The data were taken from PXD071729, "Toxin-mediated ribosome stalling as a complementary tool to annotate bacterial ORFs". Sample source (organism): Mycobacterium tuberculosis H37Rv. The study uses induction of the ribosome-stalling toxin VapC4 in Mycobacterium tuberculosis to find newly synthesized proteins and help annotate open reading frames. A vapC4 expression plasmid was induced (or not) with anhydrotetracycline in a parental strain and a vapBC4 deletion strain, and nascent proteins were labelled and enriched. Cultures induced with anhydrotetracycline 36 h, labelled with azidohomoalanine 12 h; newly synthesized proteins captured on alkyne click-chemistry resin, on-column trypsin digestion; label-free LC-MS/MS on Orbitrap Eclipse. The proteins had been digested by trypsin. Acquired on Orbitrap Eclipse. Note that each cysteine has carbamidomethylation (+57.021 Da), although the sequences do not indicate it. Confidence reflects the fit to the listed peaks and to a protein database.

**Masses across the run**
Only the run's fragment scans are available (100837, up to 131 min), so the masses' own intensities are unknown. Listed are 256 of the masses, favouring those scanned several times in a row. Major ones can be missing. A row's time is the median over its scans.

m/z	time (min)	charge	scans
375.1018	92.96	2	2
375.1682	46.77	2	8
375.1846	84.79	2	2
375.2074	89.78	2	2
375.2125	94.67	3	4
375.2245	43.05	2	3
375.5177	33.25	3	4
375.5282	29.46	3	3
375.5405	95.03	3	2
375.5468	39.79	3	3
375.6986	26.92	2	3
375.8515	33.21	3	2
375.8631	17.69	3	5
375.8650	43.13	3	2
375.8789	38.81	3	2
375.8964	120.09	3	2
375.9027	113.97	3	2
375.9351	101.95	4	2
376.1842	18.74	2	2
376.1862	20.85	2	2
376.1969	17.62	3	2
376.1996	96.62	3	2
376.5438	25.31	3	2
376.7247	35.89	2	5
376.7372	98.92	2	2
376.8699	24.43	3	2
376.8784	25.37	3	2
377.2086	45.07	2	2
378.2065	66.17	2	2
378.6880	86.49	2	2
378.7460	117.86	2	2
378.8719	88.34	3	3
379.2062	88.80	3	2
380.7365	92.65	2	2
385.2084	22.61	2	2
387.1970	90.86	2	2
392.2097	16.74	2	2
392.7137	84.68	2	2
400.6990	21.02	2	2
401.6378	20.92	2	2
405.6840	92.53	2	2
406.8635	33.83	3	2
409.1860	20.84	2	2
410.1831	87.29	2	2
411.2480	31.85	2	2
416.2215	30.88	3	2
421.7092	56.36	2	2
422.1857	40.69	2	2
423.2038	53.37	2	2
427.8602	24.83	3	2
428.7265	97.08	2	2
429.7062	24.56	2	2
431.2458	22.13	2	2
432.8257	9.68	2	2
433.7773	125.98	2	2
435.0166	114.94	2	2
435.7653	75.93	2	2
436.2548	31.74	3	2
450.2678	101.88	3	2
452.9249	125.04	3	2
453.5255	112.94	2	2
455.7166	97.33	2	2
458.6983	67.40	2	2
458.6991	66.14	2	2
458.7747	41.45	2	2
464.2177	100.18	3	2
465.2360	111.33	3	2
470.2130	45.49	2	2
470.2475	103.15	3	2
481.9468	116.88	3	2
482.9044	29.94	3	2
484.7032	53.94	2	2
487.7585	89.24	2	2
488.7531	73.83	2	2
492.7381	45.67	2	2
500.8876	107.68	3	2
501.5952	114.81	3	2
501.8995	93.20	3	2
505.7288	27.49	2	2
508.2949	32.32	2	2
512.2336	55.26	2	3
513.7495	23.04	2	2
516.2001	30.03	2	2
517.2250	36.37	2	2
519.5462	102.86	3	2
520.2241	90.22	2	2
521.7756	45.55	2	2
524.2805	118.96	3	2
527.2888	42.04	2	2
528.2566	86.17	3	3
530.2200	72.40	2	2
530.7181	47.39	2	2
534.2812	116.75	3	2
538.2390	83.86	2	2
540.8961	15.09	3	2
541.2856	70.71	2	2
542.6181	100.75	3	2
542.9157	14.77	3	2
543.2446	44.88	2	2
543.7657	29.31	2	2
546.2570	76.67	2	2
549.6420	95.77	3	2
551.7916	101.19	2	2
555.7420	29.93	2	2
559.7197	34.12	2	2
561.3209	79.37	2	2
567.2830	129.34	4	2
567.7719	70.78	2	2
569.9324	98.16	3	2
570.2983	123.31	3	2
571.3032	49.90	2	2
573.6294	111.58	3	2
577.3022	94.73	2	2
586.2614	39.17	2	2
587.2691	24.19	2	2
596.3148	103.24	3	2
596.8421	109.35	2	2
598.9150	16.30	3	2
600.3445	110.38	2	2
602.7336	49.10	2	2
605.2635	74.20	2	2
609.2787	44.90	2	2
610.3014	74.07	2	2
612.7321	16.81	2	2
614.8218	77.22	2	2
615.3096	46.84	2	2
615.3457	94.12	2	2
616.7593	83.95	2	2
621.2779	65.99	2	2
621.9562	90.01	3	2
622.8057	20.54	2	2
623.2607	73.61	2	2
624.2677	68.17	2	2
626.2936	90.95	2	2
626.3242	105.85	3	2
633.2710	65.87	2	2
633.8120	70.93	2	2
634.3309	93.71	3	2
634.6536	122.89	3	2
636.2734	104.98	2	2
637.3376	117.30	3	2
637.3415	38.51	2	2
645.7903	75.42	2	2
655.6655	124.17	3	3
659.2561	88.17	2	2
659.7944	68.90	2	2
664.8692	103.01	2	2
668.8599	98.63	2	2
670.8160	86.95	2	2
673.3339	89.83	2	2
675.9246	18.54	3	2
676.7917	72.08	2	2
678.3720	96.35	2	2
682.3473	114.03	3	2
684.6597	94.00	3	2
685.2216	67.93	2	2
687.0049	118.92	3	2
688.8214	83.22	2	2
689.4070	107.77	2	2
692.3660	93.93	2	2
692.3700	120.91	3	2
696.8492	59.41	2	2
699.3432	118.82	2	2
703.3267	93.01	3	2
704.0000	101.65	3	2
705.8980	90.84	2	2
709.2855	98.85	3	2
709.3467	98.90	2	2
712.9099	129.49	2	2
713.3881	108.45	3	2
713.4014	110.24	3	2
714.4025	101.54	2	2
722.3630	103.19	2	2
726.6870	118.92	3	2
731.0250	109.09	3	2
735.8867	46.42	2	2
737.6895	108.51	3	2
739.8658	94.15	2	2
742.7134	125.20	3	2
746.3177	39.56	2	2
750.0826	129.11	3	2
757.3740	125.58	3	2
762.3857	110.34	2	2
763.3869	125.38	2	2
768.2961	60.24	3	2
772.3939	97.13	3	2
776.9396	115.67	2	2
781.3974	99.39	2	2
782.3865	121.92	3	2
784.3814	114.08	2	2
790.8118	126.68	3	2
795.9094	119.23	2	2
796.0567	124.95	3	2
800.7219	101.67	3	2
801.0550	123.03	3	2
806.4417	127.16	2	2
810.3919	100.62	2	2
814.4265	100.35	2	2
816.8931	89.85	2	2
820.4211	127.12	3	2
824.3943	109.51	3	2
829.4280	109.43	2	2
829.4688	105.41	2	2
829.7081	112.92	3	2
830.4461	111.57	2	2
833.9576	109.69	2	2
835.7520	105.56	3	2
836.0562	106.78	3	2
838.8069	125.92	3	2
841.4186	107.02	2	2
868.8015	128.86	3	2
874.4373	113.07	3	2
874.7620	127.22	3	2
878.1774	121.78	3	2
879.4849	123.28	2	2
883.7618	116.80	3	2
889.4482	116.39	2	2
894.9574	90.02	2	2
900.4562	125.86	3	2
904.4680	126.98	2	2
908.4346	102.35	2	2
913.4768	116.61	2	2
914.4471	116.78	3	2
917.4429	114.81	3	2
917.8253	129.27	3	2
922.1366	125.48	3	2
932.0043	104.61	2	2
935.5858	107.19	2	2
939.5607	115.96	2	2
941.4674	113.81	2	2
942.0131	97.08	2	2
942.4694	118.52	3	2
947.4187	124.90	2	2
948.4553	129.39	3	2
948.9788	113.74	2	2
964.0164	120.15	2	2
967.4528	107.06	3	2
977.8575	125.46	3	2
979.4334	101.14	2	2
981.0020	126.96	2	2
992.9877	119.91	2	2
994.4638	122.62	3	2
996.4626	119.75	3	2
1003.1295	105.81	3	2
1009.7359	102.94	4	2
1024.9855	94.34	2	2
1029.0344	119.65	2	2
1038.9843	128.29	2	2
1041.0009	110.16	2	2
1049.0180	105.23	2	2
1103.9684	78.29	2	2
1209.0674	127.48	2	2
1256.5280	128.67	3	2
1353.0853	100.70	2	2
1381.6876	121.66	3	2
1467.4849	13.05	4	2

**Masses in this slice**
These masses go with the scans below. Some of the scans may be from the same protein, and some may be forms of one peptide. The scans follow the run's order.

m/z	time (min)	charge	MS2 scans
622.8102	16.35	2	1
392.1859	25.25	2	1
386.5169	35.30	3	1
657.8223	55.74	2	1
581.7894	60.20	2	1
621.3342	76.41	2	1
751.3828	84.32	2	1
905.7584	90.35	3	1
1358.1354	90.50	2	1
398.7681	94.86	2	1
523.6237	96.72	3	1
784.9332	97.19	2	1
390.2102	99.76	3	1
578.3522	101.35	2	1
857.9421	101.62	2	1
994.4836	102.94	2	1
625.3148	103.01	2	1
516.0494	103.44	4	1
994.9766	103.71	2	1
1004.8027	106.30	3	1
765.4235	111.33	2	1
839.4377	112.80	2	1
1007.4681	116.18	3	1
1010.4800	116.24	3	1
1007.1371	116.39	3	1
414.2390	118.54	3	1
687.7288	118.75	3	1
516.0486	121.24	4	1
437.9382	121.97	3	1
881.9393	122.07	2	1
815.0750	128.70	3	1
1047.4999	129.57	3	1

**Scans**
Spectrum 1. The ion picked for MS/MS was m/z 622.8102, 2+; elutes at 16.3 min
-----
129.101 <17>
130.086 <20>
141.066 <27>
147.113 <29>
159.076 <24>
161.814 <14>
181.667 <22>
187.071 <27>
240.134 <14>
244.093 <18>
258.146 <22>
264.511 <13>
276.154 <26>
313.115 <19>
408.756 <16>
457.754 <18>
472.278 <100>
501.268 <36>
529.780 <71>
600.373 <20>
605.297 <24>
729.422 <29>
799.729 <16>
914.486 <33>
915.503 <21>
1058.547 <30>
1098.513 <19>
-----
Match: GEGSGQEKPVEK
Confidence: 0.99
Source protein: Uncharacterized protein Rv2083 (Rv2083, P9WLK3) (or a close relative)
Annotated peaks: 129.101 -> y1-H2O; 130.086 -> y1-NH3; 147.113 -> y1; 159.076 -> a2; 187.071 -> b2; 244.093 -> b3; 258.146 -> y2-H2O; 276.154 -> y2; 313.115 -> b4-H2O; 457.754 -> y8++; 472.278 -> y4; 501.268 -> y9++; 529.780 -> y10++; 600.373 -> y5; 729.422 -> y6; 914.486 -> y8; 1058.547 -> y10; 1098.513 -> b11

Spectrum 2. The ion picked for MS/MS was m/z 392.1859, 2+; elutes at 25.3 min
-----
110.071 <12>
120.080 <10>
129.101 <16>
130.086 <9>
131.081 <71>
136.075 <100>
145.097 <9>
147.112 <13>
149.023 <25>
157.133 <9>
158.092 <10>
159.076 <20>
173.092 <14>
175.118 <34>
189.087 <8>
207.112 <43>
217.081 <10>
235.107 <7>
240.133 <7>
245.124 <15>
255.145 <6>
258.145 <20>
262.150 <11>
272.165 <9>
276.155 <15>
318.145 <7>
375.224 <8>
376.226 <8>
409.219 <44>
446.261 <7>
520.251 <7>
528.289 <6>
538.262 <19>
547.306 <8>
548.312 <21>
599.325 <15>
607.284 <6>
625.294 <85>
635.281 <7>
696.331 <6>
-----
Match: SASEFSR
Confidence: 0.99
Source protein: SnoaL-like domain-containing protein (Rv0138, P96815)
Annotated peaks: 120.080 -> imm(F); 131.081 -> a2; 158.092 -> y1-NH3; 159.076 -> b2; 175.118 -> y1; 189.087 -> internal SE-CO; 207.112 -> internal FS-CO; 217.081 -> internal SE; 235.107 -> internal FS; 245.124 -> y2-NH3; 262.150 -> y2; 409.219 -> y3; 520.251 -> y4-H2O; 538.262 -> y4; 607.284 -> y5-H2O; 625.294 -> y5; 696.331 -> y6

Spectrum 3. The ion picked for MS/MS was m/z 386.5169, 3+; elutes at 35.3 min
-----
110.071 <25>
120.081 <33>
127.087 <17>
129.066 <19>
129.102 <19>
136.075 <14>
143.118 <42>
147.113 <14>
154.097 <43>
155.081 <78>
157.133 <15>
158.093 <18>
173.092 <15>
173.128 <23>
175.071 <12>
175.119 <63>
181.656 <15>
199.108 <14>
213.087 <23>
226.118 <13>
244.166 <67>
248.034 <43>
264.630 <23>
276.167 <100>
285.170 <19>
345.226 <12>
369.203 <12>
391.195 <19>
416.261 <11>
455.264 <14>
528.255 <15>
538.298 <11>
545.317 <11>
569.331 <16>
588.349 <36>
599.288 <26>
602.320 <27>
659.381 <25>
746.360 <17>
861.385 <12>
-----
Match: PGAADFAHDTR
Confidence: 0.99
Source protein: Probable pyruvate, phosphate dikinase PpdK (ppdK, O06579)
Annotated peaks: 110.071 -> imm(H); 120.081 -> imm(F); 127.087 -> a2; 129.066 -> internal GA; 155.081 -> b2; 158.093 -> y1-NH3; 175.119 -> y1; 226.118 -> b3; 264.630 -> y4++; 276.167 -> y2; 391.195 -> y3; 528.255 -> y4; 599.288 -> y5; 746.360 -> y6; 861.385 -> y7

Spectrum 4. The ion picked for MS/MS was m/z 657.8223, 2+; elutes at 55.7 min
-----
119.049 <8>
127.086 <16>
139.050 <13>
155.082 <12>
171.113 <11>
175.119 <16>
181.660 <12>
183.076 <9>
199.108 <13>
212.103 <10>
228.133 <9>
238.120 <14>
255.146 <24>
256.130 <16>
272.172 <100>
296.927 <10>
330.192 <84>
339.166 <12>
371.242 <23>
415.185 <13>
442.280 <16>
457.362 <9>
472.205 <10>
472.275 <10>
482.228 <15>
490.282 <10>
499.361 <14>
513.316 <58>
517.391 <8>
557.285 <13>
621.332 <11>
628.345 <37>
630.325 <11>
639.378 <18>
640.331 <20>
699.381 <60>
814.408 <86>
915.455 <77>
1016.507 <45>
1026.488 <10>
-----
Match: none found

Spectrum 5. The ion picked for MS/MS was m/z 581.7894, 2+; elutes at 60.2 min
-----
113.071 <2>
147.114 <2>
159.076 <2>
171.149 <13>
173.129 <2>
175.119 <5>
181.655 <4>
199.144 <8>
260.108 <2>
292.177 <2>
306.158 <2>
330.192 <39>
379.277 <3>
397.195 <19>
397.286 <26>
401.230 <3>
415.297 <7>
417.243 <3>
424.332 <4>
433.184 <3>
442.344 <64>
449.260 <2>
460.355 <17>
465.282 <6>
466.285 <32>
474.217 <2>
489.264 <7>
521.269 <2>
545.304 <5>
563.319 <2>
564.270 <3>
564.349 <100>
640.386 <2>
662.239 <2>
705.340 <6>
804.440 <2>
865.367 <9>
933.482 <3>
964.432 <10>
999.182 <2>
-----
Match: VVVCCGAGGVGK
Confidence: 0.90
Source protein: ATPase BagB (bagB, I6Y498)
Annotated peaks: 147.114 -> y1; 171.149 -> a2; 199.144 -> b2; 417.243 -> y5; 433.184 -> y9++; 545.304 -> y7; 705.340 -> y8; 865.367 -> y9; 964.432 -> y10

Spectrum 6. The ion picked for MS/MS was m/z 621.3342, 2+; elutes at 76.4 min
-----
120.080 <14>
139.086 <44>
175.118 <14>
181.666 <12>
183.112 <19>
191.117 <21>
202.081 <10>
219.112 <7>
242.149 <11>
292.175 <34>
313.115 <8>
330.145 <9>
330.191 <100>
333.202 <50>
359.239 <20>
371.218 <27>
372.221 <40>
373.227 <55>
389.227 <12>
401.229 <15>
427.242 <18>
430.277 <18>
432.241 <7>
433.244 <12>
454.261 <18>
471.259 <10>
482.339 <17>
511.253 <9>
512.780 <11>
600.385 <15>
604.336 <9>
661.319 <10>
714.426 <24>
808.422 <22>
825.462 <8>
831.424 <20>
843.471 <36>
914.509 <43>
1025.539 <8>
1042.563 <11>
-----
Match: QAQAQALAGDIR
Confidence: 0.90
Source protein: Uncharacterized protein (Rv1949c, L0T9Q6)
Annotated peaks: 175.118 -> y1; 512.780 -> y10-H2O++; 825.462 -> y8-H2O; 843.471 -> y8; 914.509 -> y9; 1025.539 -> y10-NH3; 1042.563 -> y10
Likely also present: SNQAENGIAALR, charge 2, m/z 622.32; its peaks: 202.081 -> b2; 359.239 -> y3; 430.277 -> y4; 600.385 -> y6; 714.426 -> y7

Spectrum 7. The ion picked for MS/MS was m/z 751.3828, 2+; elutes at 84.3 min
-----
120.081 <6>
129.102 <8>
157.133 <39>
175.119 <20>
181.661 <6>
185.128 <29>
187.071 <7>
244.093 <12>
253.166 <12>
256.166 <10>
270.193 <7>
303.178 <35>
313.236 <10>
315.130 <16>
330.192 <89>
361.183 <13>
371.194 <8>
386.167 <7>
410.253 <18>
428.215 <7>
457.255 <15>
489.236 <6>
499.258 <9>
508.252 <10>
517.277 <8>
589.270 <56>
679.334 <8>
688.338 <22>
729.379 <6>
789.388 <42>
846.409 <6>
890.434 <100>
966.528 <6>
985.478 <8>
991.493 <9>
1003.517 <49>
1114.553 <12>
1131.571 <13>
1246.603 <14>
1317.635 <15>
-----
Match: ALADQLTTVGNDAGR
Confidence: 0.99
Source protein: ATPase BagB (bagB, I6Y498)
Annotated peaks: 157.133 -> a2; 175.119 -> y1; 185.128 -> b2; 187.071 -> internal AD; 244.093 -> internal DQ; 256.166 -> b3; 303.178 -> y3; 315.130 -> internal ADQ; 371.194 -> b4; 386.167 -> internal VGND; 428.215 -> internal LADQ; 589.270 -> y6; 688.338 -> y7; 789.388 -> y8; 890.434 -> y9; 1003.517 -> y10; 1114.553 -> y11-NH3; 1131.571 -> y11; 1246.603 -> y12; 1317.635 -> y13

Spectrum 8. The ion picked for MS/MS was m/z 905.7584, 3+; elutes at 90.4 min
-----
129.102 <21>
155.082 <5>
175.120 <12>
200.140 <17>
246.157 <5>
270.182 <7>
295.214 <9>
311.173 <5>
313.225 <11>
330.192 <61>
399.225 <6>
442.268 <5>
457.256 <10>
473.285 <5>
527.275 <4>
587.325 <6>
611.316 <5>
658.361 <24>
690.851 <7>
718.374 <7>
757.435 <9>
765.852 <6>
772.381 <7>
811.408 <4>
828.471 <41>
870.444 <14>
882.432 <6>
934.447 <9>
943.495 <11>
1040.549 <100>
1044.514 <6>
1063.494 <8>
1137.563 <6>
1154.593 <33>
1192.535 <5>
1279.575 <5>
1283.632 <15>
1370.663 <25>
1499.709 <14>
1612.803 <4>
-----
Match: ADIDGVTGSAGLQPGPSEETDEELTAR
Confidence: 0.90
Source protein: ECF RNA polymerase sigma factor SigH (sigH, P9WGH9)
Annotated peaks: 175.120 -> y1; 246.157 -> y2; 718.374 -> y6; 765.852 -> y14++; 934.447 -> y8; 1063.494 -> y9; 1192.535 -> y10; 1279.575 -> y11
Likely also present: AKIESENPDAVANVQAR, charge 2, m/z 906.47; its peaks: 200.140 -> b2; 313.225 -> b3; 442.268 -> b4; 473.285 -> y4; 587.325 -> y5; 658.361 -> y6; 757.435 -> y7; 772.381 -> b7; 828.471 -> y8; 943.495 -> y9; 1040.549 -> y10; 1154.593 -> y11; 1283.632 -> y12; 1370.663 -> y13; 1499.709 -> y14; 1612.803 -> y15

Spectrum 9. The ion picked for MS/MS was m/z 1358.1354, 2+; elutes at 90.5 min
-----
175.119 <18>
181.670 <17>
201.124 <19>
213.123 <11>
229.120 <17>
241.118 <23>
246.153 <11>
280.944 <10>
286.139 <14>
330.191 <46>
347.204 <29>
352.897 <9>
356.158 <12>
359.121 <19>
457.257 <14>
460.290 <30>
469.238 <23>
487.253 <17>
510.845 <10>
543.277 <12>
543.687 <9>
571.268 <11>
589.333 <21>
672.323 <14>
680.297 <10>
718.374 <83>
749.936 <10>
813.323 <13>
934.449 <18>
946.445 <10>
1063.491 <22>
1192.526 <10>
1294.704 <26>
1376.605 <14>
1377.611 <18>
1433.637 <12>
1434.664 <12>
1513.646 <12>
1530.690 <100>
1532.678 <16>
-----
The same neutral mass as scan 8, at another charge and at about the same time. Shared peaks include scan 8's y1, y2, y6, y8, y9 and y10.
Match: ADIDGVTGSAGLQPGPSEETDEELTAR
Confidence: 0.99
Source protein: ECF RNA polymerase sigma factor SigH (sigH, P9WGH9)
Annotated peaks: 175.119 -> y1; 201.124 -> internal VT; 229.120 -> internal DI; 246.153 -> y2; 286.139 -> internal IDG; 347.204 -> y3; 460.290 -> y4; 543.277 -> a6; 571.268 -> b6; 589.333 -> y5; 672.323 -> b7; 718.374 -> y6; 934.449 -> y8; 1063.491 -> y9; 1192.526 -> y10; 1376.605 -> y12; 1377.611 -> y12 iso1; 1433.637 -> y13; 1513.646 -> y14-NH3; 1530.690 -> y14

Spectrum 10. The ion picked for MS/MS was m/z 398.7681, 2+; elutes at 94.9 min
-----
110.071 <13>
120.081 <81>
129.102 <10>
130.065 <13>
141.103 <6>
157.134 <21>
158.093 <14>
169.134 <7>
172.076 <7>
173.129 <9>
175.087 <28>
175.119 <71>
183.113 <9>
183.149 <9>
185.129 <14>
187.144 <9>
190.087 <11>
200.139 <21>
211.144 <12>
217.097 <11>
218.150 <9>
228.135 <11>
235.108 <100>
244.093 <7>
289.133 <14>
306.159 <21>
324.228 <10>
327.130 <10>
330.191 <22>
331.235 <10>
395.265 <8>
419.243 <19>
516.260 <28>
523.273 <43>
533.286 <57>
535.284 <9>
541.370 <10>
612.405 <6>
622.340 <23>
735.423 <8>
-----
Match: LAAPLLAK
Confidence: 0.90
Source protein: Probable pyruvate, phosphate dikinase PpdK (ppdK, O06579)
Annotated peaks: 129.102 -> y1-H2O; 157.134 -> a2; 185.129 -> b2; 200.139 -> y2-H2O; 218.150 -> y2; 331.235 -> y3; 541.370 -> y5; 612.405 -> y6

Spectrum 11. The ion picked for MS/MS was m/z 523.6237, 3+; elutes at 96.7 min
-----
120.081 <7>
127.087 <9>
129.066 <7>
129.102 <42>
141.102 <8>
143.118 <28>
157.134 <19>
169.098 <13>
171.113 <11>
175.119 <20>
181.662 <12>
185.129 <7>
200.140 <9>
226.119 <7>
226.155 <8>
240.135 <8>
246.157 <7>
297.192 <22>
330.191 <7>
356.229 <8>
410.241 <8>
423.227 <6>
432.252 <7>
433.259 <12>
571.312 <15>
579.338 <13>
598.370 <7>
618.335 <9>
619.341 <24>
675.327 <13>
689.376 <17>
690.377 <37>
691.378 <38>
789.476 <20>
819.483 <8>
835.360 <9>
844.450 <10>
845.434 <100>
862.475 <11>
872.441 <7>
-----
Match: AVVSAPAKPGTTWQR
Confidence: 0.90
Source protein: ATP-dependent Clp protease adapter protein ClpS (clpS, P9WPC1)
Annotated peaks: 143.118 -> a2; 171.113 -> b2; 175.119 -> y1; 240.135 -> internal APA; 297.192 -> internal PAK; 410.241 -> b5-H2O; 571.312 -> y10++; 691.378 -> y13-NH3++; 845.434 -> y7

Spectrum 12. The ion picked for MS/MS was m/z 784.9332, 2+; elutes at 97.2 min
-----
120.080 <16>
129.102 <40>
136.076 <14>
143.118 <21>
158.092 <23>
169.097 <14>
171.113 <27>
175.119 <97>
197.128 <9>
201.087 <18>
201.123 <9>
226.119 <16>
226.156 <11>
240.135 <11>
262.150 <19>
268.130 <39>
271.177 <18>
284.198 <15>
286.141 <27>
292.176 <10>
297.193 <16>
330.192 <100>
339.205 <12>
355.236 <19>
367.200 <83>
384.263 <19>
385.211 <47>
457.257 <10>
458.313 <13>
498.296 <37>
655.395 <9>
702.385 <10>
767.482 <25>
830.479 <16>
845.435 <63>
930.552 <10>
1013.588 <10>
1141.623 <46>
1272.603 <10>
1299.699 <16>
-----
Same neutral mass as scan 11, at another charge and at about the same time. Shared peaks include scan 11's b2, y1 and y7.
Match: AVVSAPAKPGTTWQR
Confidence: 0.90
Source protein: ATP-dependent Clp protease adapter protein ClpS (clpS, P9WPC1)
Annotated peaks: 143.118 -> a2; 158.092 -> y1-NH3; 171.113 -> b2; 175.119 -> y1; 240.135 -> internal APA; 297.193 -> internal PAK; 339.205 -> b4-H2O; 845.435 -> y7; 1141.623 -> y10; 1299.699 -> y12

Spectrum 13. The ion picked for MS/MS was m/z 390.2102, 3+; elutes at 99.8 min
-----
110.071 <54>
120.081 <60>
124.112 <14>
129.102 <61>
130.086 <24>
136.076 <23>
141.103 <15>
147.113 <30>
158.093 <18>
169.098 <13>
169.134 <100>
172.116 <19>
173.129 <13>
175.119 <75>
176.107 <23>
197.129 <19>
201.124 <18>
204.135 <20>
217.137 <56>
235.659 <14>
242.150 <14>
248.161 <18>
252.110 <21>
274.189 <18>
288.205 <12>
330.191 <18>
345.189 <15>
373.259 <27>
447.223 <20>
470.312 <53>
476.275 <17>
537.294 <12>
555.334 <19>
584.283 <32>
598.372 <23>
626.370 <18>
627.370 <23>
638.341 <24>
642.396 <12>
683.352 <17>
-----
Match: LMLQVHNEGK
Confidence: 0.99
Source protein: ATP-dependent Clp protease adapter protein ClpS (clpS, P9WPC1)
Annotated peaks: 110.071 -> imm(H); 129.102 -> y1-H2O; 130.086 -> y1-NH3; 147.113 -> y1; 204.135 -> y2; 217.137 -> a2; 447.223 -> y4; 584.283 -> y5; 683.352 -> y6
Likely also present: TSRPLAAPVVR, charge 3, m/z 389.57; its peaks: 175.119 -> y1; 274.189 -> y2; 345.189 -> b3; 373.259 -> y3; 470.312 -> y4; 626.370 -> b6

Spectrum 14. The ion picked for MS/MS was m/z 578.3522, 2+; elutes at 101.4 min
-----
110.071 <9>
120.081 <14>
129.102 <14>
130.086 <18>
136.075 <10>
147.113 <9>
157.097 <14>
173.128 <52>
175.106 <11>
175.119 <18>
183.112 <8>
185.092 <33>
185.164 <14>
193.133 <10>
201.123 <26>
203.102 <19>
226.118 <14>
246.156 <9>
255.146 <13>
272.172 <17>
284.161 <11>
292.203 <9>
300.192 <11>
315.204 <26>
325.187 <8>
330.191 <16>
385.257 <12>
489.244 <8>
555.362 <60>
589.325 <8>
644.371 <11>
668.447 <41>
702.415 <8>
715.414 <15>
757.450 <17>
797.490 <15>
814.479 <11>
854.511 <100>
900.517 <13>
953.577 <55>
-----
Match: TVVVLTIDPAK
Confidence: 0.99
Source protein: ATPase BagB (bagB, I6Y498)
Annotated peaks: 129.102 -> y1-H2O; 130.086 -> y1-NH3; 147.113 -> y1; 173.128 -> a2; 183.112 -> b2-H2O; 201.123 -> b2; 300.192 -> b3; 315.204 -> y3; 644.371 -> y6; 757.450 -> y7
Likely also present: TTVGEIGILPR, charge 2, m/z 578.34; its peaks: 175.119 -> y1; 203.102 -> b2; 272.172 -> y2; 385.257 -> y3; 555.362 -> y5; 668.447 -> y6; 797.490 -> y7; 854.511 -> y8; 953.577 -> y9

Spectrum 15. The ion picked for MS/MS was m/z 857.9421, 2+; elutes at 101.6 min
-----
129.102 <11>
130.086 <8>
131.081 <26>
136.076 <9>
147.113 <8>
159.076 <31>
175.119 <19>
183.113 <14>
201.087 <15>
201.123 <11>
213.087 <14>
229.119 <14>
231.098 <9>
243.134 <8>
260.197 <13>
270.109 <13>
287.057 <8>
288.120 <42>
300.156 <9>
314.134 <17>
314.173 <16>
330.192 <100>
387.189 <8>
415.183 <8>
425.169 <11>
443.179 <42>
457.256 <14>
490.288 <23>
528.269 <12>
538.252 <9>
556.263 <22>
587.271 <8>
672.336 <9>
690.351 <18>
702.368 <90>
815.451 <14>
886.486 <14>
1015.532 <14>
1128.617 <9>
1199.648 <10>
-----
Match: SAEVEALEALPDTEIK
Confidence: 0.99
Source protein: ECF RNA polymerase sigma factor SigH (sigH, P9WGH9)
Annotated peaks: 129.102 -> y1-H2O; 130.086 -> y1-NH3; 131.081 -> a2; 147.113 -> y1; 159.076 -> b2; 201.087 -> internal AE; 201.123 -> internal EV-CO; 213.087 -> internal PD; 229.119 -> internal EV; 231.098 -> internal TE; 243.134 -> internal LE; 260.197 -> y2; 270.109 -> b3-H2O; 288.120 -> b3; 300.156 -> internal AEV; 314.134 -> internal PDT; 314.173 -> internal EAL; 387.189 -> b4; 443.179 -> internal PDTE; 490.288 -> y4; 556.263 -> internal PDTEI; 587.271 -> b6; 702.368 -> y6; 815.451 -> y7; 886.486 -> y8; 1015.532 -> y9; 1128.617 -> y10; 1199.648 -> y11

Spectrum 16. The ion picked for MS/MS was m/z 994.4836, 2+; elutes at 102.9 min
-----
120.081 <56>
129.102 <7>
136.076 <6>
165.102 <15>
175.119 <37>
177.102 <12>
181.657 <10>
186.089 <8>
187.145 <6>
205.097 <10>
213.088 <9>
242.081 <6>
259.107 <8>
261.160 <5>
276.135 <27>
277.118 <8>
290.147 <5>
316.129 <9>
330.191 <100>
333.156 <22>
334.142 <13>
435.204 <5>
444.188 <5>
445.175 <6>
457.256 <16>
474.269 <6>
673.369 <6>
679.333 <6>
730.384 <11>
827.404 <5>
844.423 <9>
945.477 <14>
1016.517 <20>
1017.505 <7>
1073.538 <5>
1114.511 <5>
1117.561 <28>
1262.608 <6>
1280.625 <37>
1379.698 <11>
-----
Match: FQGFEVYTATNGAQALDR
Confidence: 0.99
Source protein: Possible two component system response transcriptional positive regulator PhoP (phoP, P71814)
Annotated peaks: 120.081 -> imm(F); 136.076 -> imm(Y); 175.119 -> y1; 177.102 -> internal GF-CO; 186.089 -> internal QG; 205.097 -> internal GF; 259.107 -> b2-NH3; 276.135 -> b2; 277.118 -> internal FE; 290.147 -> y2; 316.129 -> b3-NH3; 333.156 -> b3; 334.142 -> internal GFE; 474.269 -> y4; 673.369 -> y6; 730.384 -> y7; 827.404 -> y8-NH3; 844.423 -> y8; 945.477 -> y9; 1016.517 -> y10; 1117.561 -> y11; 1262.608 -> y12-H2O; 1280.625 -> y12; 1379.698 -> y13

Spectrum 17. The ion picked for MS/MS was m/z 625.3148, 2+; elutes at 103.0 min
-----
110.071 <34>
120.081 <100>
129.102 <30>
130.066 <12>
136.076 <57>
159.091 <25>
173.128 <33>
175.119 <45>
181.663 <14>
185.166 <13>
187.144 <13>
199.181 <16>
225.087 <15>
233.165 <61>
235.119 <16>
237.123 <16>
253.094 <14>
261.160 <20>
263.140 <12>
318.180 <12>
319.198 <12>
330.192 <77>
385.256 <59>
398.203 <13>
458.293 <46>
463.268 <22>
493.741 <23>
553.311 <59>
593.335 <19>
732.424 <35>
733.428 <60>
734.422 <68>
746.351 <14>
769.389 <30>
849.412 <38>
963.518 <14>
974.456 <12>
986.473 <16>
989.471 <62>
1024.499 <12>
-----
Match: LFGYSEPHATK
Confidence: 0.99
Source protein: ATP-dependent Clp protease adapter protein ClpS (clpS, P9WPC1)
Annotated peaks: 110.071 -> imm(H); 120.081 -> imm(F); 129.102 -> y1-H2O; 136.076 -> imm(Y); 233.165 -> a2; 261.160 -> b2; 318.180 -> b3; 319.198 -> y3; 553.311 -> y5; 769.389 -> y7; 989.471 -> y9

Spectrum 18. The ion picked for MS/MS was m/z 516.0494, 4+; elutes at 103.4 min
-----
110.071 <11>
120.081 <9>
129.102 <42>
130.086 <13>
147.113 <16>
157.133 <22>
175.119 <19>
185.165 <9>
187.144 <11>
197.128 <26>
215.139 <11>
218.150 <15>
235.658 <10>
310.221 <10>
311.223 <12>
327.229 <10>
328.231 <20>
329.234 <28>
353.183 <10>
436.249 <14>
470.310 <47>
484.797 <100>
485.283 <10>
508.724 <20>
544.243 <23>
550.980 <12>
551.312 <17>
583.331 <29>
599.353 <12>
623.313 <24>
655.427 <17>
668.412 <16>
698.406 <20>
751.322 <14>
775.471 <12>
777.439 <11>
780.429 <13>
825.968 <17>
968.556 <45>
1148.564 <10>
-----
Match: LTVPPSAPTTKPTDGKPVVR
Confidence: 0.99
Source protein: Uncharacterized protein Rv2083 (Rv2083, P9WLK3) (or a close relative)
Annotated peaks: 175.119 -> y1; 187.144 -> a2; 197.128 -> b2-H2O; 215.139 -> b2; 235.658 -> y4++; 353.183 -> internal PPSA; 470.310 -> y4; 550.980 -> y16+++; 551.312 -> y16+++ iso1; 583.331 -> y17+++; 599.353 -> y11++; 655.427 -> y6; 698.406 -> y13++; 777.439 -> y15++; 825.968 -> y16++; 968.556 -> y9

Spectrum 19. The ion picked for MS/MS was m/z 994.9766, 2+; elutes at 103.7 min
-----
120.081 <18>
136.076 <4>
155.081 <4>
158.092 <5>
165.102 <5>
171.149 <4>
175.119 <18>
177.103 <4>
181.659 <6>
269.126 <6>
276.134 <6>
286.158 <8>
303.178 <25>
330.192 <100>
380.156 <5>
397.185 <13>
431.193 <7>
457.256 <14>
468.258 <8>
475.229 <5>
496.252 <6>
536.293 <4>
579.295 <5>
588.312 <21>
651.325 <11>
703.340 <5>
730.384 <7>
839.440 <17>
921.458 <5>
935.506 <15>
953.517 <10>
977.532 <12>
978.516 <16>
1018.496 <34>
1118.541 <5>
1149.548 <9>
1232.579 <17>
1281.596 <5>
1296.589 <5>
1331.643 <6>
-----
Compared with scan 16, this peptide measures about 0.99 Da heavier. The peaks in common include that scan's b2, y1 and y7. Moved by the same mass: scan 16's y11 to 1118.541, y12 to 1281.596.
Match: FQGFEVYTATN(deam)GAQALDR
Confidence: 0.75
Other candidates: none of these - 0.25
Source protein: Possible two component system response transcriptional positive regulator PhoP (phoP, P71814), if the peptide is right
Annotated peaks: 120.081 -> imm(F); 136.076 -> imm(Y); 158.092 -> y1-NH3; 175.119 -> y1; 276.134 -> b2; 730.384 -> y7; 1118.541 -> y11; 1281.596 -> y12

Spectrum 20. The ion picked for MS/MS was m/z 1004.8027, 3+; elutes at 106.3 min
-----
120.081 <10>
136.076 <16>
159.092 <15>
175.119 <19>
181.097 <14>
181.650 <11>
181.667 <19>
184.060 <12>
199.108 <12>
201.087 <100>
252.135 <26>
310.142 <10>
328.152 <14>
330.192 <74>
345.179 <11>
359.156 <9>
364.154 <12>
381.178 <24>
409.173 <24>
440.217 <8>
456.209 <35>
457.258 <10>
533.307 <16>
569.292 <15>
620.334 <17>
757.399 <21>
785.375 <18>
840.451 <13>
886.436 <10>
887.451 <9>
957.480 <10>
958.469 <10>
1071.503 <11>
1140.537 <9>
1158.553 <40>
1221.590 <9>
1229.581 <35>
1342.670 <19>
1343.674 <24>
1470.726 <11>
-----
Match: (pyro)-QPAEYPTEQITDWQLASNAEHSSTGLR
Confidence: 0.99
Source protein: ECF RNA polymerase sigma factor SigH (sigH, P9WGH9)
Annotated peaks: 136.076 -> imm(Y); 159.092 -> imm(W); 175.119 -> y1; 181.097 -> a2; 252.135 -> a3; 310.142 -> internal PTE-H2O; 328.152 -> internal PTE; 359.156 -> internal TEQ; 364.154 -> internal AEY; 381.178 -> a4; 409.173 -> b4; 456.209 -> internal PTEQ; 533.307 -> y5; 569.292 -> internal PTEQI; 620.334 -> y6; 757.399 -> y7; 886.436 -> y8; 957.480 -> y9; 1071.503 -> y10; 1140.537 -> b10; 1158.553 -> y11; 1229.581 -> y12; 1342.670 -> y13; 1343.674 -> y13 iso1; 1470.726 -> y14

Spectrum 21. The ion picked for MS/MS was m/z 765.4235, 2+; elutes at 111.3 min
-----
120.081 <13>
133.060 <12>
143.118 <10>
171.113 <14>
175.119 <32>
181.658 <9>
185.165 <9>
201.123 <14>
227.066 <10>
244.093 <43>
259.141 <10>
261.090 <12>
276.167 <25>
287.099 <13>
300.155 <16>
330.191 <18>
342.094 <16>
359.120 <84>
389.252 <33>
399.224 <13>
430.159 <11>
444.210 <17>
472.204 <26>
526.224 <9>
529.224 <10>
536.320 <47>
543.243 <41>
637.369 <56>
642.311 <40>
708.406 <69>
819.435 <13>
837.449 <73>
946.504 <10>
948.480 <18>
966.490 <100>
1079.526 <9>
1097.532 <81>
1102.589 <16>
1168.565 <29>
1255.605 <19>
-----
Match: GAVDGLTSLSRALNR
Confidence: 0.45
Other candidates: LTRRLTEDLEQR - 0.15; none of these - 0.40
Source protein: Mce-family protein Mce4C (mce4C, I6YGB1), if the peptide is right
Annotated peaks, assuming the first: 175.119 -> y1
Likely also present: DQDIAVIGGGDSAMEEATFLTR, charge 3, m/z 766.03; its peaks: 244.093 -> b2; 276.167 -> y2; 359.120 -> b3; 389.252 -> y3; 472.204 -> b4; 536.320 -> y4; 543.243 -> b5; 637.369 -> y5; 642.311 -> b6; 708.406 -> y6; 837.449 -> y7; 966.490 -> y8; 1097.532 -> y9; 1168.565 -> y10; 1255.605 -> y11

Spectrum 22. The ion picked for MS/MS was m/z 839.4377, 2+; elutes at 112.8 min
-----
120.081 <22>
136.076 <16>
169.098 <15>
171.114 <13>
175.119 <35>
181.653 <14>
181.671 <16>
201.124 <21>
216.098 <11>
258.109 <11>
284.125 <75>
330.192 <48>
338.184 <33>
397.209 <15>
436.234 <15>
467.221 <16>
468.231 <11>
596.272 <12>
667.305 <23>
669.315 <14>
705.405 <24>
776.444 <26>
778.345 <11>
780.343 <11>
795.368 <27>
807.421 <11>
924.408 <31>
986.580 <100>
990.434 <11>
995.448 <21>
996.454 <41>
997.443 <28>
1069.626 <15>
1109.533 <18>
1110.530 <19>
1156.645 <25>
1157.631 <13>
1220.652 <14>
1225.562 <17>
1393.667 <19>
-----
Match: LSQESM(ox)PLAGLVFNR
Confidence: 0.99
Source protein: ATPase BagB (bagB, I6Y498)
Annotated peaks: 120.081 -> imm(F); 175.119 -> y1; 201.124 -> b2; 436.234 -> y3; 705.405 -> y6; 776.444 -> y7; 986.580 -> y9; 1156.645 -> y11-CH4SO; 1220.652 -> y11

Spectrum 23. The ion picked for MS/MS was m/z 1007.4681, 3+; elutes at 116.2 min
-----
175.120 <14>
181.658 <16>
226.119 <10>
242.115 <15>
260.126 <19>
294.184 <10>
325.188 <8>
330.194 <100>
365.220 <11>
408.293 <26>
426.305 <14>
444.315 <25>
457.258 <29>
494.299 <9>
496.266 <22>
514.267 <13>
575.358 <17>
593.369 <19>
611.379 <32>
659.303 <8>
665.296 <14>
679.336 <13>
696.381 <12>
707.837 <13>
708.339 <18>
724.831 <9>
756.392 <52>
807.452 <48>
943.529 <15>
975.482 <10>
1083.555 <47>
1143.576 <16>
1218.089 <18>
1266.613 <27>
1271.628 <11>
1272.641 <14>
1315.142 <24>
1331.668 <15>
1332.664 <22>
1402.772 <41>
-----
Match: SATMPPPGGASPASAHMGAAGMPMVPPGAMGAR via the M+2 peak
Confidence: 0.60
Other candidates: none of these - 0.40
Source protein: Uncharacterized protein Rv2083 (Rv2083, P9WLK3) (or a close relative), if the peptide is right
Annotated peaks: 175.120 -> y1; 242.115 -> b3-H2O; 260.126 -> b3; 756.392 -> y8; 1083.555 -> y11; 1271.628 -> y13; 1272.641 -> y13 iso1

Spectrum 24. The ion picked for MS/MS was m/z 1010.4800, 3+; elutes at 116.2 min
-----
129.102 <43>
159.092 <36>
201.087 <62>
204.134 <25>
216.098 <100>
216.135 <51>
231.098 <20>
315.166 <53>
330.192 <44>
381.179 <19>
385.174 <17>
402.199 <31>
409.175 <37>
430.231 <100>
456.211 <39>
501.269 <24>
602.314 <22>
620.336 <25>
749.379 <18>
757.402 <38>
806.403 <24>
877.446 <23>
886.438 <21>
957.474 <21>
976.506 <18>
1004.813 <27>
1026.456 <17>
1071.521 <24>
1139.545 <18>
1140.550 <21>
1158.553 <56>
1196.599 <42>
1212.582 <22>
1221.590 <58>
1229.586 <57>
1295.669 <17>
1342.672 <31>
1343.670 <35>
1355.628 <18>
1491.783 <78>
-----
Against scan 20, this peptide measures about 17.03 Da heavier. Shared peaks include scan 20's y6, y7, y8, y9, y10, y11, y12 and y13.
Match: QPAEYPTEQITDWQLASNAEHSSTGLR
Confidence: 0.90
Source protein: ECF RNA polymerase sigma factor SigH (sigH, P9WGH9)
Annotated peaks: 159.092 -> imm(W); 409.175 -> b4-NH3; 456.211 -> internal PTEQ; 620.336 -> y6; 757.402 -> y7; 886.438 -> y8; 957.474 -> y9; 1004.813 -> p-NH3+++; 1026.456 -> b9-H2O; 1071.521 -> y10; 1139.545 -> b10-H2O; 1140.550 -> y11-H2O; 1158.553 -> y11; 1229.586 -> y12; 1342.672 -> y13; 1343.670 -> y13 iso1
Likely also present: TNVSKPVVGYVAGFTAPEGK, charge 2, m/z 1011.04; its peaks: 204.134 -> y2; 216.098 -> b2; 315.166 -> b3; 402.199 -> b4; 430.231 -> y4; 501.269 -> y5; 602.314 -> y6; 749.379 -> y7; 806.403 -> y8; 877.446 -> y9; 976.506 -> y10; 1196.599 -> y12; 1295.669 -> y13; 1491.783 -> y15

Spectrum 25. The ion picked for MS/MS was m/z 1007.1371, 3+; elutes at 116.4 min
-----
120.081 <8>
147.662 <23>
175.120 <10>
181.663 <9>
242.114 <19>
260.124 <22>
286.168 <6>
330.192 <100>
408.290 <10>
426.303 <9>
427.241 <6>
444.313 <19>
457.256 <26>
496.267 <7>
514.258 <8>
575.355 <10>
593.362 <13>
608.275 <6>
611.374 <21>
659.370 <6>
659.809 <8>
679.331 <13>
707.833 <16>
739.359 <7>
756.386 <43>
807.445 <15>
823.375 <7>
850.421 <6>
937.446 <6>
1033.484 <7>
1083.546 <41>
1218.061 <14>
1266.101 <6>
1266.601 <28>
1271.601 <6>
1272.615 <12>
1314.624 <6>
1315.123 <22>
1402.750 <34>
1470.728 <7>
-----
Match: SATMPPPGGASPASAHMGAAGMPMVPPGAMGAR via the M+1 peak
Confidence: 0.90
Source protein: Uncharacterized protein Rv2083 (Rv2083, P9WLK3) (or a close relative)
Annotated peaks: 175.120 -> y1; 242.114 -> b3-H2O; 260.124 -> b3; 739.359 -> b8; 756.386 -> y8; 1033.484 -> b12-H2O; 1083.546 -> y11; 1266.101 -> y28++; 1266.601 -> y28++ iso1; 1271.601 -> y13; 1272.615 -> y13 iso1; 1314.624 -> y29++; 1315.123 -> y29++ iso1; 1470.728 -> y16

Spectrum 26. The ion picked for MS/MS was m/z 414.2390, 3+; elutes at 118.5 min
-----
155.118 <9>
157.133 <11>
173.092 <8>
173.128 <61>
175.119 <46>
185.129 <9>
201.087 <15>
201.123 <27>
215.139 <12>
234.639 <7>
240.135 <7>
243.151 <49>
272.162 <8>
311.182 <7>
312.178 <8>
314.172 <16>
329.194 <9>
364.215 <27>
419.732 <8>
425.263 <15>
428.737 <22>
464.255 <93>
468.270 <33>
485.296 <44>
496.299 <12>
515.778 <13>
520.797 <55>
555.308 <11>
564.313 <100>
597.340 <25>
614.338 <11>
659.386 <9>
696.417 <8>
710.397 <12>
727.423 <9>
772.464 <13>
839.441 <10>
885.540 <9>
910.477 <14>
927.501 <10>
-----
Match: LSIAELEPGRR
Confidence: 0.99
Source protein: Ligand-binding SRPBCC domain-containing protein (Rv1443c, O06816)
Annotated peaks: 157.133 -> internal IA-CO; 173.092 -> internal AE-CO; 173.128 -> a2; 175.119 -> y1; 185.129 -> internal IA; 201.087 -> internal AE; 201.123 -> b2; 234.639 -> y4-NH3++; 243.151 -> y4++; 272.162 -> internal SIA; 311.182 -> internal PGR; 314.172 -> internal IAE; 364.215 -> y6++; 419.732 -> y7-H2O++; 428.737 -> y7++; 464.255 -> y8++; 468.270 -> y4-NH3; 485.296 -> y4; 520.797 -> y9++; 555.308 -> y10-H2O++; 564.313 -> y10++; 614.338 -> y5; 710.397 -> y6-NH3; 727.423 -> y6; 839.441 -> y7-NH3; 927.501 -> y8

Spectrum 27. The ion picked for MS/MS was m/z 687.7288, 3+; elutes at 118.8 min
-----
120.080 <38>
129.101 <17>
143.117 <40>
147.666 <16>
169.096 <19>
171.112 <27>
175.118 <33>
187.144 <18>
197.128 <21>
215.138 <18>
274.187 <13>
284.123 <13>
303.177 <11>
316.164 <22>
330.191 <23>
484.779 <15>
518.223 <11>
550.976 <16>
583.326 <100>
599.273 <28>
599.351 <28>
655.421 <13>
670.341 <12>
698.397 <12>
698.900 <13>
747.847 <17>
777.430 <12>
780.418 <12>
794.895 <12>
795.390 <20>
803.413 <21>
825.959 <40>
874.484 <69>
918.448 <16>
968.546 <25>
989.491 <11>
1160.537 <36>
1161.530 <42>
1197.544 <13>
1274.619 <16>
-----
Same neutral mass as scan 18, in a different charge state, but 15 min later. Recurring here: scan 18's y1, y6, y9, y11++, y13++, y15++, y16++ and y17+++.
Match: LTVPPSAPTTKPTDGKPVVR
Confidence: 0.99
Source protein: Uncharacterized protein Rv2083 (Rv2083, P9WLK3) (or a close relative)
Annotated peaks: 175.118 -> y1; 187.144 -> a2; 197.128 -> b2-H2O; 215.138 -> b2; 274.187 -> y2; 484.779 -> y9++; 583.326 -> y17+++; 599.351 -> y11++; 655.421 -> y6; 698.397 -> y13++; 698.900 -> y13++ iso1; 777.430 -> y15++; 825.959 -> y16++; 874.484 -> y17++; 968.546 -> y9

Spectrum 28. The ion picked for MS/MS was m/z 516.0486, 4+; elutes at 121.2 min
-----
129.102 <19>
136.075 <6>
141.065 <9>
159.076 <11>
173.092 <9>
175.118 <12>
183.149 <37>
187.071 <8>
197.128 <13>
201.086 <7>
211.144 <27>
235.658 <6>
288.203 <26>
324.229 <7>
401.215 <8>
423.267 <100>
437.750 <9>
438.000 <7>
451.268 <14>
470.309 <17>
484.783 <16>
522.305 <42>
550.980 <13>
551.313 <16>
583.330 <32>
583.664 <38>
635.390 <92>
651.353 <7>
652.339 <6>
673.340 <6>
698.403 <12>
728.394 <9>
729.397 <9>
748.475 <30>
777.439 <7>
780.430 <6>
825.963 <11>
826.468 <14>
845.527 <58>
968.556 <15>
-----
The same neutral mass as scan 27, in a different charge state, but 2 min later. The peaks in common include scan 27's y1, y9, y9++, y13++, y15++, y16++ and y17+++.
Match: LTVPPSAPTTKPTDGKPVVR
Confidence: 0.90
Source protein: Uncharacterized protein Rv2083 (Rv2083, P9WLK3) (or a close relative)
Annotated peaks: 175.118 -> y1; 197.128 -> b2-H2O; 235.658 -> y4++; 437.750 -> y17++++; 438.000 -> y17++++ iso1; 470.309 -> y4; 484.783 -> y9++; 550.980 -> y16+++; 551.313 -> y16+++ iso1; 583.330 -> y17+++; 583.664 -> y17+++ iso1; 698.403 -> y13++; 777.439 -> y15++; 825.963 -> y16++; 826.468 -> y16++ iso1; 968.556 -> y9

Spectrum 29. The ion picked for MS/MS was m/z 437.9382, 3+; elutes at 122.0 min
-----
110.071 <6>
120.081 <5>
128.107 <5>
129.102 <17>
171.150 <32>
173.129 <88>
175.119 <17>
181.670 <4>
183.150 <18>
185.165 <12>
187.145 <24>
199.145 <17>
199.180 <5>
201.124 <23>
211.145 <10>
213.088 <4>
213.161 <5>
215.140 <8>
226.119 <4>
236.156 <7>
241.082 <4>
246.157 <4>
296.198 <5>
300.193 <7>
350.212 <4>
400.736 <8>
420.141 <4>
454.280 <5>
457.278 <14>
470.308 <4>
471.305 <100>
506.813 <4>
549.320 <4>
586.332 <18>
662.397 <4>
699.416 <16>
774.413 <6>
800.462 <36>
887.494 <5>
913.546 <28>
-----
Compared with scan 14, the neutral mass is about 156.10 Da heavier. Shared peaks include that scan's b2 and b3. Shifted by that mass: that scan's y3 to 471.305 (y4 here), y6 to 800.462 (y7 here), y7 to 913.546 (y8 here).
Match: TVVVLTIDPAKR
Confidence: 0.99
Source protein: ATPase BagB (bagB, I6Y498)
Annotated peaks: 171.150 -> internal VV-CO; 173.129 -> a2; 175.119 -> y1; 185.165 -> internal VL-CO; 187.145 -> internal LT-CO; 199.145 -> internal VV; 201.124 -> b2; 213.088 -> internal DP; 213.161 -> internal VL; 215.140 -> internal LT; 236.156 -> y4++; 300.193 -> b3; 350.212 -> y6++; 400.736 -> y7++; 454.280 -> y4-NH3; 457.278 -> y8++; 471.305 -> y4; 506.813 -> y9++; 586.332 -> y5; 699.416 -> y6; 800.462 -> y7; 913.546 -> y8

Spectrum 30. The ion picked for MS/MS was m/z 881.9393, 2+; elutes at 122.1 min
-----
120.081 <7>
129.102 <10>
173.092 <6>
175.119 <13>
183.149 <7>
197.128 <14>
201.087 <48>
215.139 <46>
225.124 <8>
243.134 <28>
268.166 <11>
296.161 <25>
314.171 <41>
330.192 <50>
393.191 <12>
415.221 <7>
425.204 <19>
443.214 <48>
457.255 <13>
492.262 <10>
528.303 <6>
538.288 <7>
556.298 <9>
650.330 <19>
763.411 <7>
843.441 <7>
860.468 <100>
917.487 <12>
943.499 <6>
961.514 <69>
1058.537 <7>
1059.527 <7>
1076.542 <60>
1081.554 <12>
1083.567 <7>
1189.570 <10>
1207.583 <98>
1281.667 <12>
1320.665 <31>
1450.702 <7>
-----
Match: EIAEIMDTPIGTVMSR
Confidence: 0.99
Source protein: ECF RNA polymerase sigma factor SigH (sigH, P9WGH9)
Annotated peaks: 173.092 -> internal AE-CO; 175.119 -> y1; 201.087 -> internal AE; 215.139 -> a2; 225.124 -> b2-H2O; 243.134 -> b2; 268.166 -> internal PIG; 296.161 -> b3-H2O; 314.171 -> b3; 393.191 -> y3; 415.221 -> a4; 425.204 -> b4-H2O; 443.214 -> b4; 492.262 -> y4; 528.303 -> a5; 538.288 -> b5-H2O; 556.298 -> b5; 650.330 -> y6; 763.411 -> y7; 843.441 -> y8-NH3; 860.468 -> y8; 943.499 -> y9-H2O; 961.514 -> y9; 1058.537 -> y10-H2O; 1076.542 -> y10; 1189.570 -> y11-H2O; 1207.583 -> y11; 1320.665 -> y12

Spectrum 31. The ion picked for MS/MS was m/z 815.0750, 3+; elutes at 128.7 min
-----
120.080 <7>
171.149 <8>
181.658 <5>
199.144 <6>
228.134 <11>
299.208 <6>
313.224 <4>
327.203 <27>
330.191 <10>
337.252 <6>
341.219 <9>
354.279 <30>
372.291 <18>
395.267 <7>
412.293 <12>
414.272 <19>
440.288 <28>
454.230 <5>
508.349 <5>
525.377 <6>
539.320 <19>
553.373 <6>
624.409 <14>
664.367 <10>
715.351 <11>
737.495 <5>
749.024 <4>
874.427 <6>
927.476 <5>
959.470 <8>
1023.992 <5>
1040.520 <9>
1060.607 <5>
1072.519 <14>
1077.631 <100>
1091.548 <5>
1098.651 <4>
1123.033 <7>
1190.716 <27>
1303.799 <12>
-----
Match: VVTPEGINDELRPWM(ox)TMSVPR
Confidence: 0.45
Other candidates: VVTPEGINDELRPWMTM(ox)SVPR - 0.45
Source protein: Ligand-binding SRPBCC domain-containing protein (Rv1443c, O06816)
Annotated peaks, assuming the first: 171.149 -> a2; 199.144 -> b2; 715.351 -> y18+++; 874.427 -> y14++; 927.476 -> y16-CH4SO++; 959.470 -> y16++; 1023.992 -> y17++; 1040.520 -> y18-CH4SO++; 1072.519 -> y18++; 1123.033 -> y19++
Likely also present: GGIVILPQDLPIPAVK, charge 2, m/z 815.50; its peaks: 228.134 -> b3; 327.203 -> b4; 414.272 -> y4; 440.288 -> b5; 553.373 -> b6; 624.409 -> y6; 737.495 -> y7; 1077.631 -> y10; 1190.716 -> y11; 1303.799 -> y12

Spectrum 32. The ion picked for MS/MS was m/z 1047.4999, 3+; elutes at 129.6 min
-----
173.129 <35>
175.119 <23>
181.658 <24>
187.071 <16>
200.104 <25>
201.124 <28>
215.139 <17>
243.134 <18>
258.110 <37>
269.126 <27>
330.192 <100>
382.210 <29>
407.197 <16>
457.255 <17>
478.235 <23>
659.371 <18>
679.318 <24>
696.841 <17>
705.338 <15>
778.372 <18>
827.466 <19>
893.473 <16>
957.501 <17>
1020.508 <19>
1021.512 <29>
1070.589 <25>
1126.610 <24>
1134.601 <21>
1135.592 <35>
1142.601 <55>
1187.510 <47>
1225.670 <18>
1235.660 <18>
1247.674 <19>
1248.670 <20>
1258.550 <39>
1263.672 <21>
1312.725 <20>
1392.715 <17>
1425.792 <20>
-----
Match: AQSILDNQFYQTVATSLAGTQEYMAMEK via the M+2 peak
Confidence: 0.60
Other candidates: none of these - 0.40
Source protein: ATPase BagB (bagB, I6Y498), if the peptide is right
Annotated peaks: 200.104 -> b2; 269.126 -> b3-H2O; 382.210 -> b4-H2O; 407.197 -> y3; 478.235 -> y4; 1187.510 -> y10; 1258.550 -> y11

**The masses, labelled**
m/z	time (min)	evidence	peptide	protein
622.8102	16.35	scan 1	GEGSGQEKPVEK	Rv2083 (or a close relative)
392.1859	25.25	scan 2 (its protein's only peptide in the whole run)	SASEFSR	SnoaL-like domain-containing protein (P96815) (rests on one peptide)
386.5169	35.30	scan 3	PGAADFAHDTR	ppdK
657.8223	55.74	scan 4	unlabelled	-
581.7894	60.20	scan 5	VVVCCGAGGVGK	bagB
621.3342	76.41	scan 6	QAQAQALAGDIR	Uncharacterized protein (L0T9Q6)
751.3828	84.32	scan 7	ALADQLTTVGNDAGR	bagB
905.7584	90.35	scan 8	ADIDGVTGSAGLQPGPSEETDEELTAR	sigH
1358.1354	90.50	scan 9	ADIDGVTGSAGLQPGPSEETDEELTAR	sigH
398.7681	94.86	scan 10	LAAPLLAK	ppdK
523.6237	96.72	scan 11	AVVSAPAKPGTTWQR	clpS
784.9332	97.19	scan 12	AVVSAPAKPGTTWQR	clpS
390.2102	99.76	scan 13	LMLQVHNEGK	clpS
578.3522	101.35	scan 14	TVVVLTIDPAK	bagB
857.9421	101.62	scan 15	SAEVEALEALPDTEIK	sigH
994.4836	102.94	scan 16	FQGFEVYTATNGAQALDR	phoP
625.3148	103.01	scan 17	LFGYSEPHATK	clpS
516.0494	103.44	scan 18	LTVPPSAPTTKPTDGKPVVR	Rv2083 (or a close relative)
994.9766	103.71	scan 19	FQGFEVYTATN(deam)GAQALDR (uncertain)	phoP, if the peptide is right
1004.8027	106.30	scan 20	(pyro)-QPAEYPTEQITDWQLASNAEHSSTGLR	sigH
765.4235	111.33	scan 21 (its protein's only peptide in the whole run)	GAVDGLTSLSRALNR (only a guess)	mce4C, if the peptide is right (rests on one peptide)
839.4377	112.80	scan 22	LSQESM(ox)PLAGLVFNR	bagB
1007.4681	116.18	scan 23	SATMPPPGGASPASAHMGAAGMPMVPPGAMGAR via the M+2 peak (uncertain)	Rv2083 (or a close relative), if the peptide is right
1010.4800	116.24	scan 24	QPAEYPTEQITDWQLASNAEHSSTGLR	sigH
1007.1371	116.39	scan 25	SATMPPPGGASPASAHMGAAGMPMVPPGAMGAR via the M+1 peak	Rv2083 (or a close relative)
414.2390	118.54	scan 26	LSIAELEPGRR	Ligand-binding SRPBCC domain-containing protein (O06816)
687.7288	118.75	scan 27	LTVPPSAPTTKPTDGKPVVR	Rv2083 (or a close relative)
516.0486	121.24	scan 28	LTVPPSAPTTKPTDGKPVVR	Rv2083 (or a close relative)
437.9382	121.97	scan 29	TVVVLTIDPAKR	bagB
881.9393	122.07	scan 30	EIAEIMDTPIGTVMSR	sigH
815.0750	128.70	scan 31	VVTPEGINDELRPWM(ox)TMSVPR (site uncertain)	Ligand-binding SRPBCC domain-containing protein (O06816)
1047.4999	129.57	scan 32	AQSILDNQFYQTVATSLAGTQEYMAMEK via the M+2 peak (uncertain)	bagB, if the peptide is right

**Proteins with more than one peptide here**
- Scans 1, 18, 25, 27 and 28: 3 peptides of Uncharacterized protein Rv2083 (Rv2083, P9WLK3). These scans cover residues 210-254 and 271-290 of its 314 residues. Each could also come from a close relative. Scan 23 may belong here too.
- Scans 3 and 10: 2 peptides of Probable pyruvate, phosphate dikinase PpdK (ppdK, O06579). These scans cover residues 136-146 and 354-361 of its 490 residues.
- Scans 5, 7, 14, 22 and 29: 5 peptides of ATPase BagB (bagB, I6Y498). These scans cover residues 21-32, 49-60, 270-284 and 368-382 of its 386 residues. Scan 32 may belong here too.
- Scans 8, 9, 15, 20, 24 and 30: 4 peptides of ECF RNA polymerase sigma factor SigH (sigH, P9WGH9). These scans cover residues 2-28, 100-142 and 168-183 of its 216 residues.
- Scans 11, 12, 13 and 17: 3 peptides of ATP-dependent Clp protease adapter protein ClpS (clpS, P9WPC1). These scans cover residues 2-16 and 50-70 of its 101 residues.
- Scans 26 and 31: 2 peptides of Ligand-binding SRPBCC domain-containing protein (Rv1443c, O06816). These scans cover residues 27-47 and 81-91 of its 161 residues.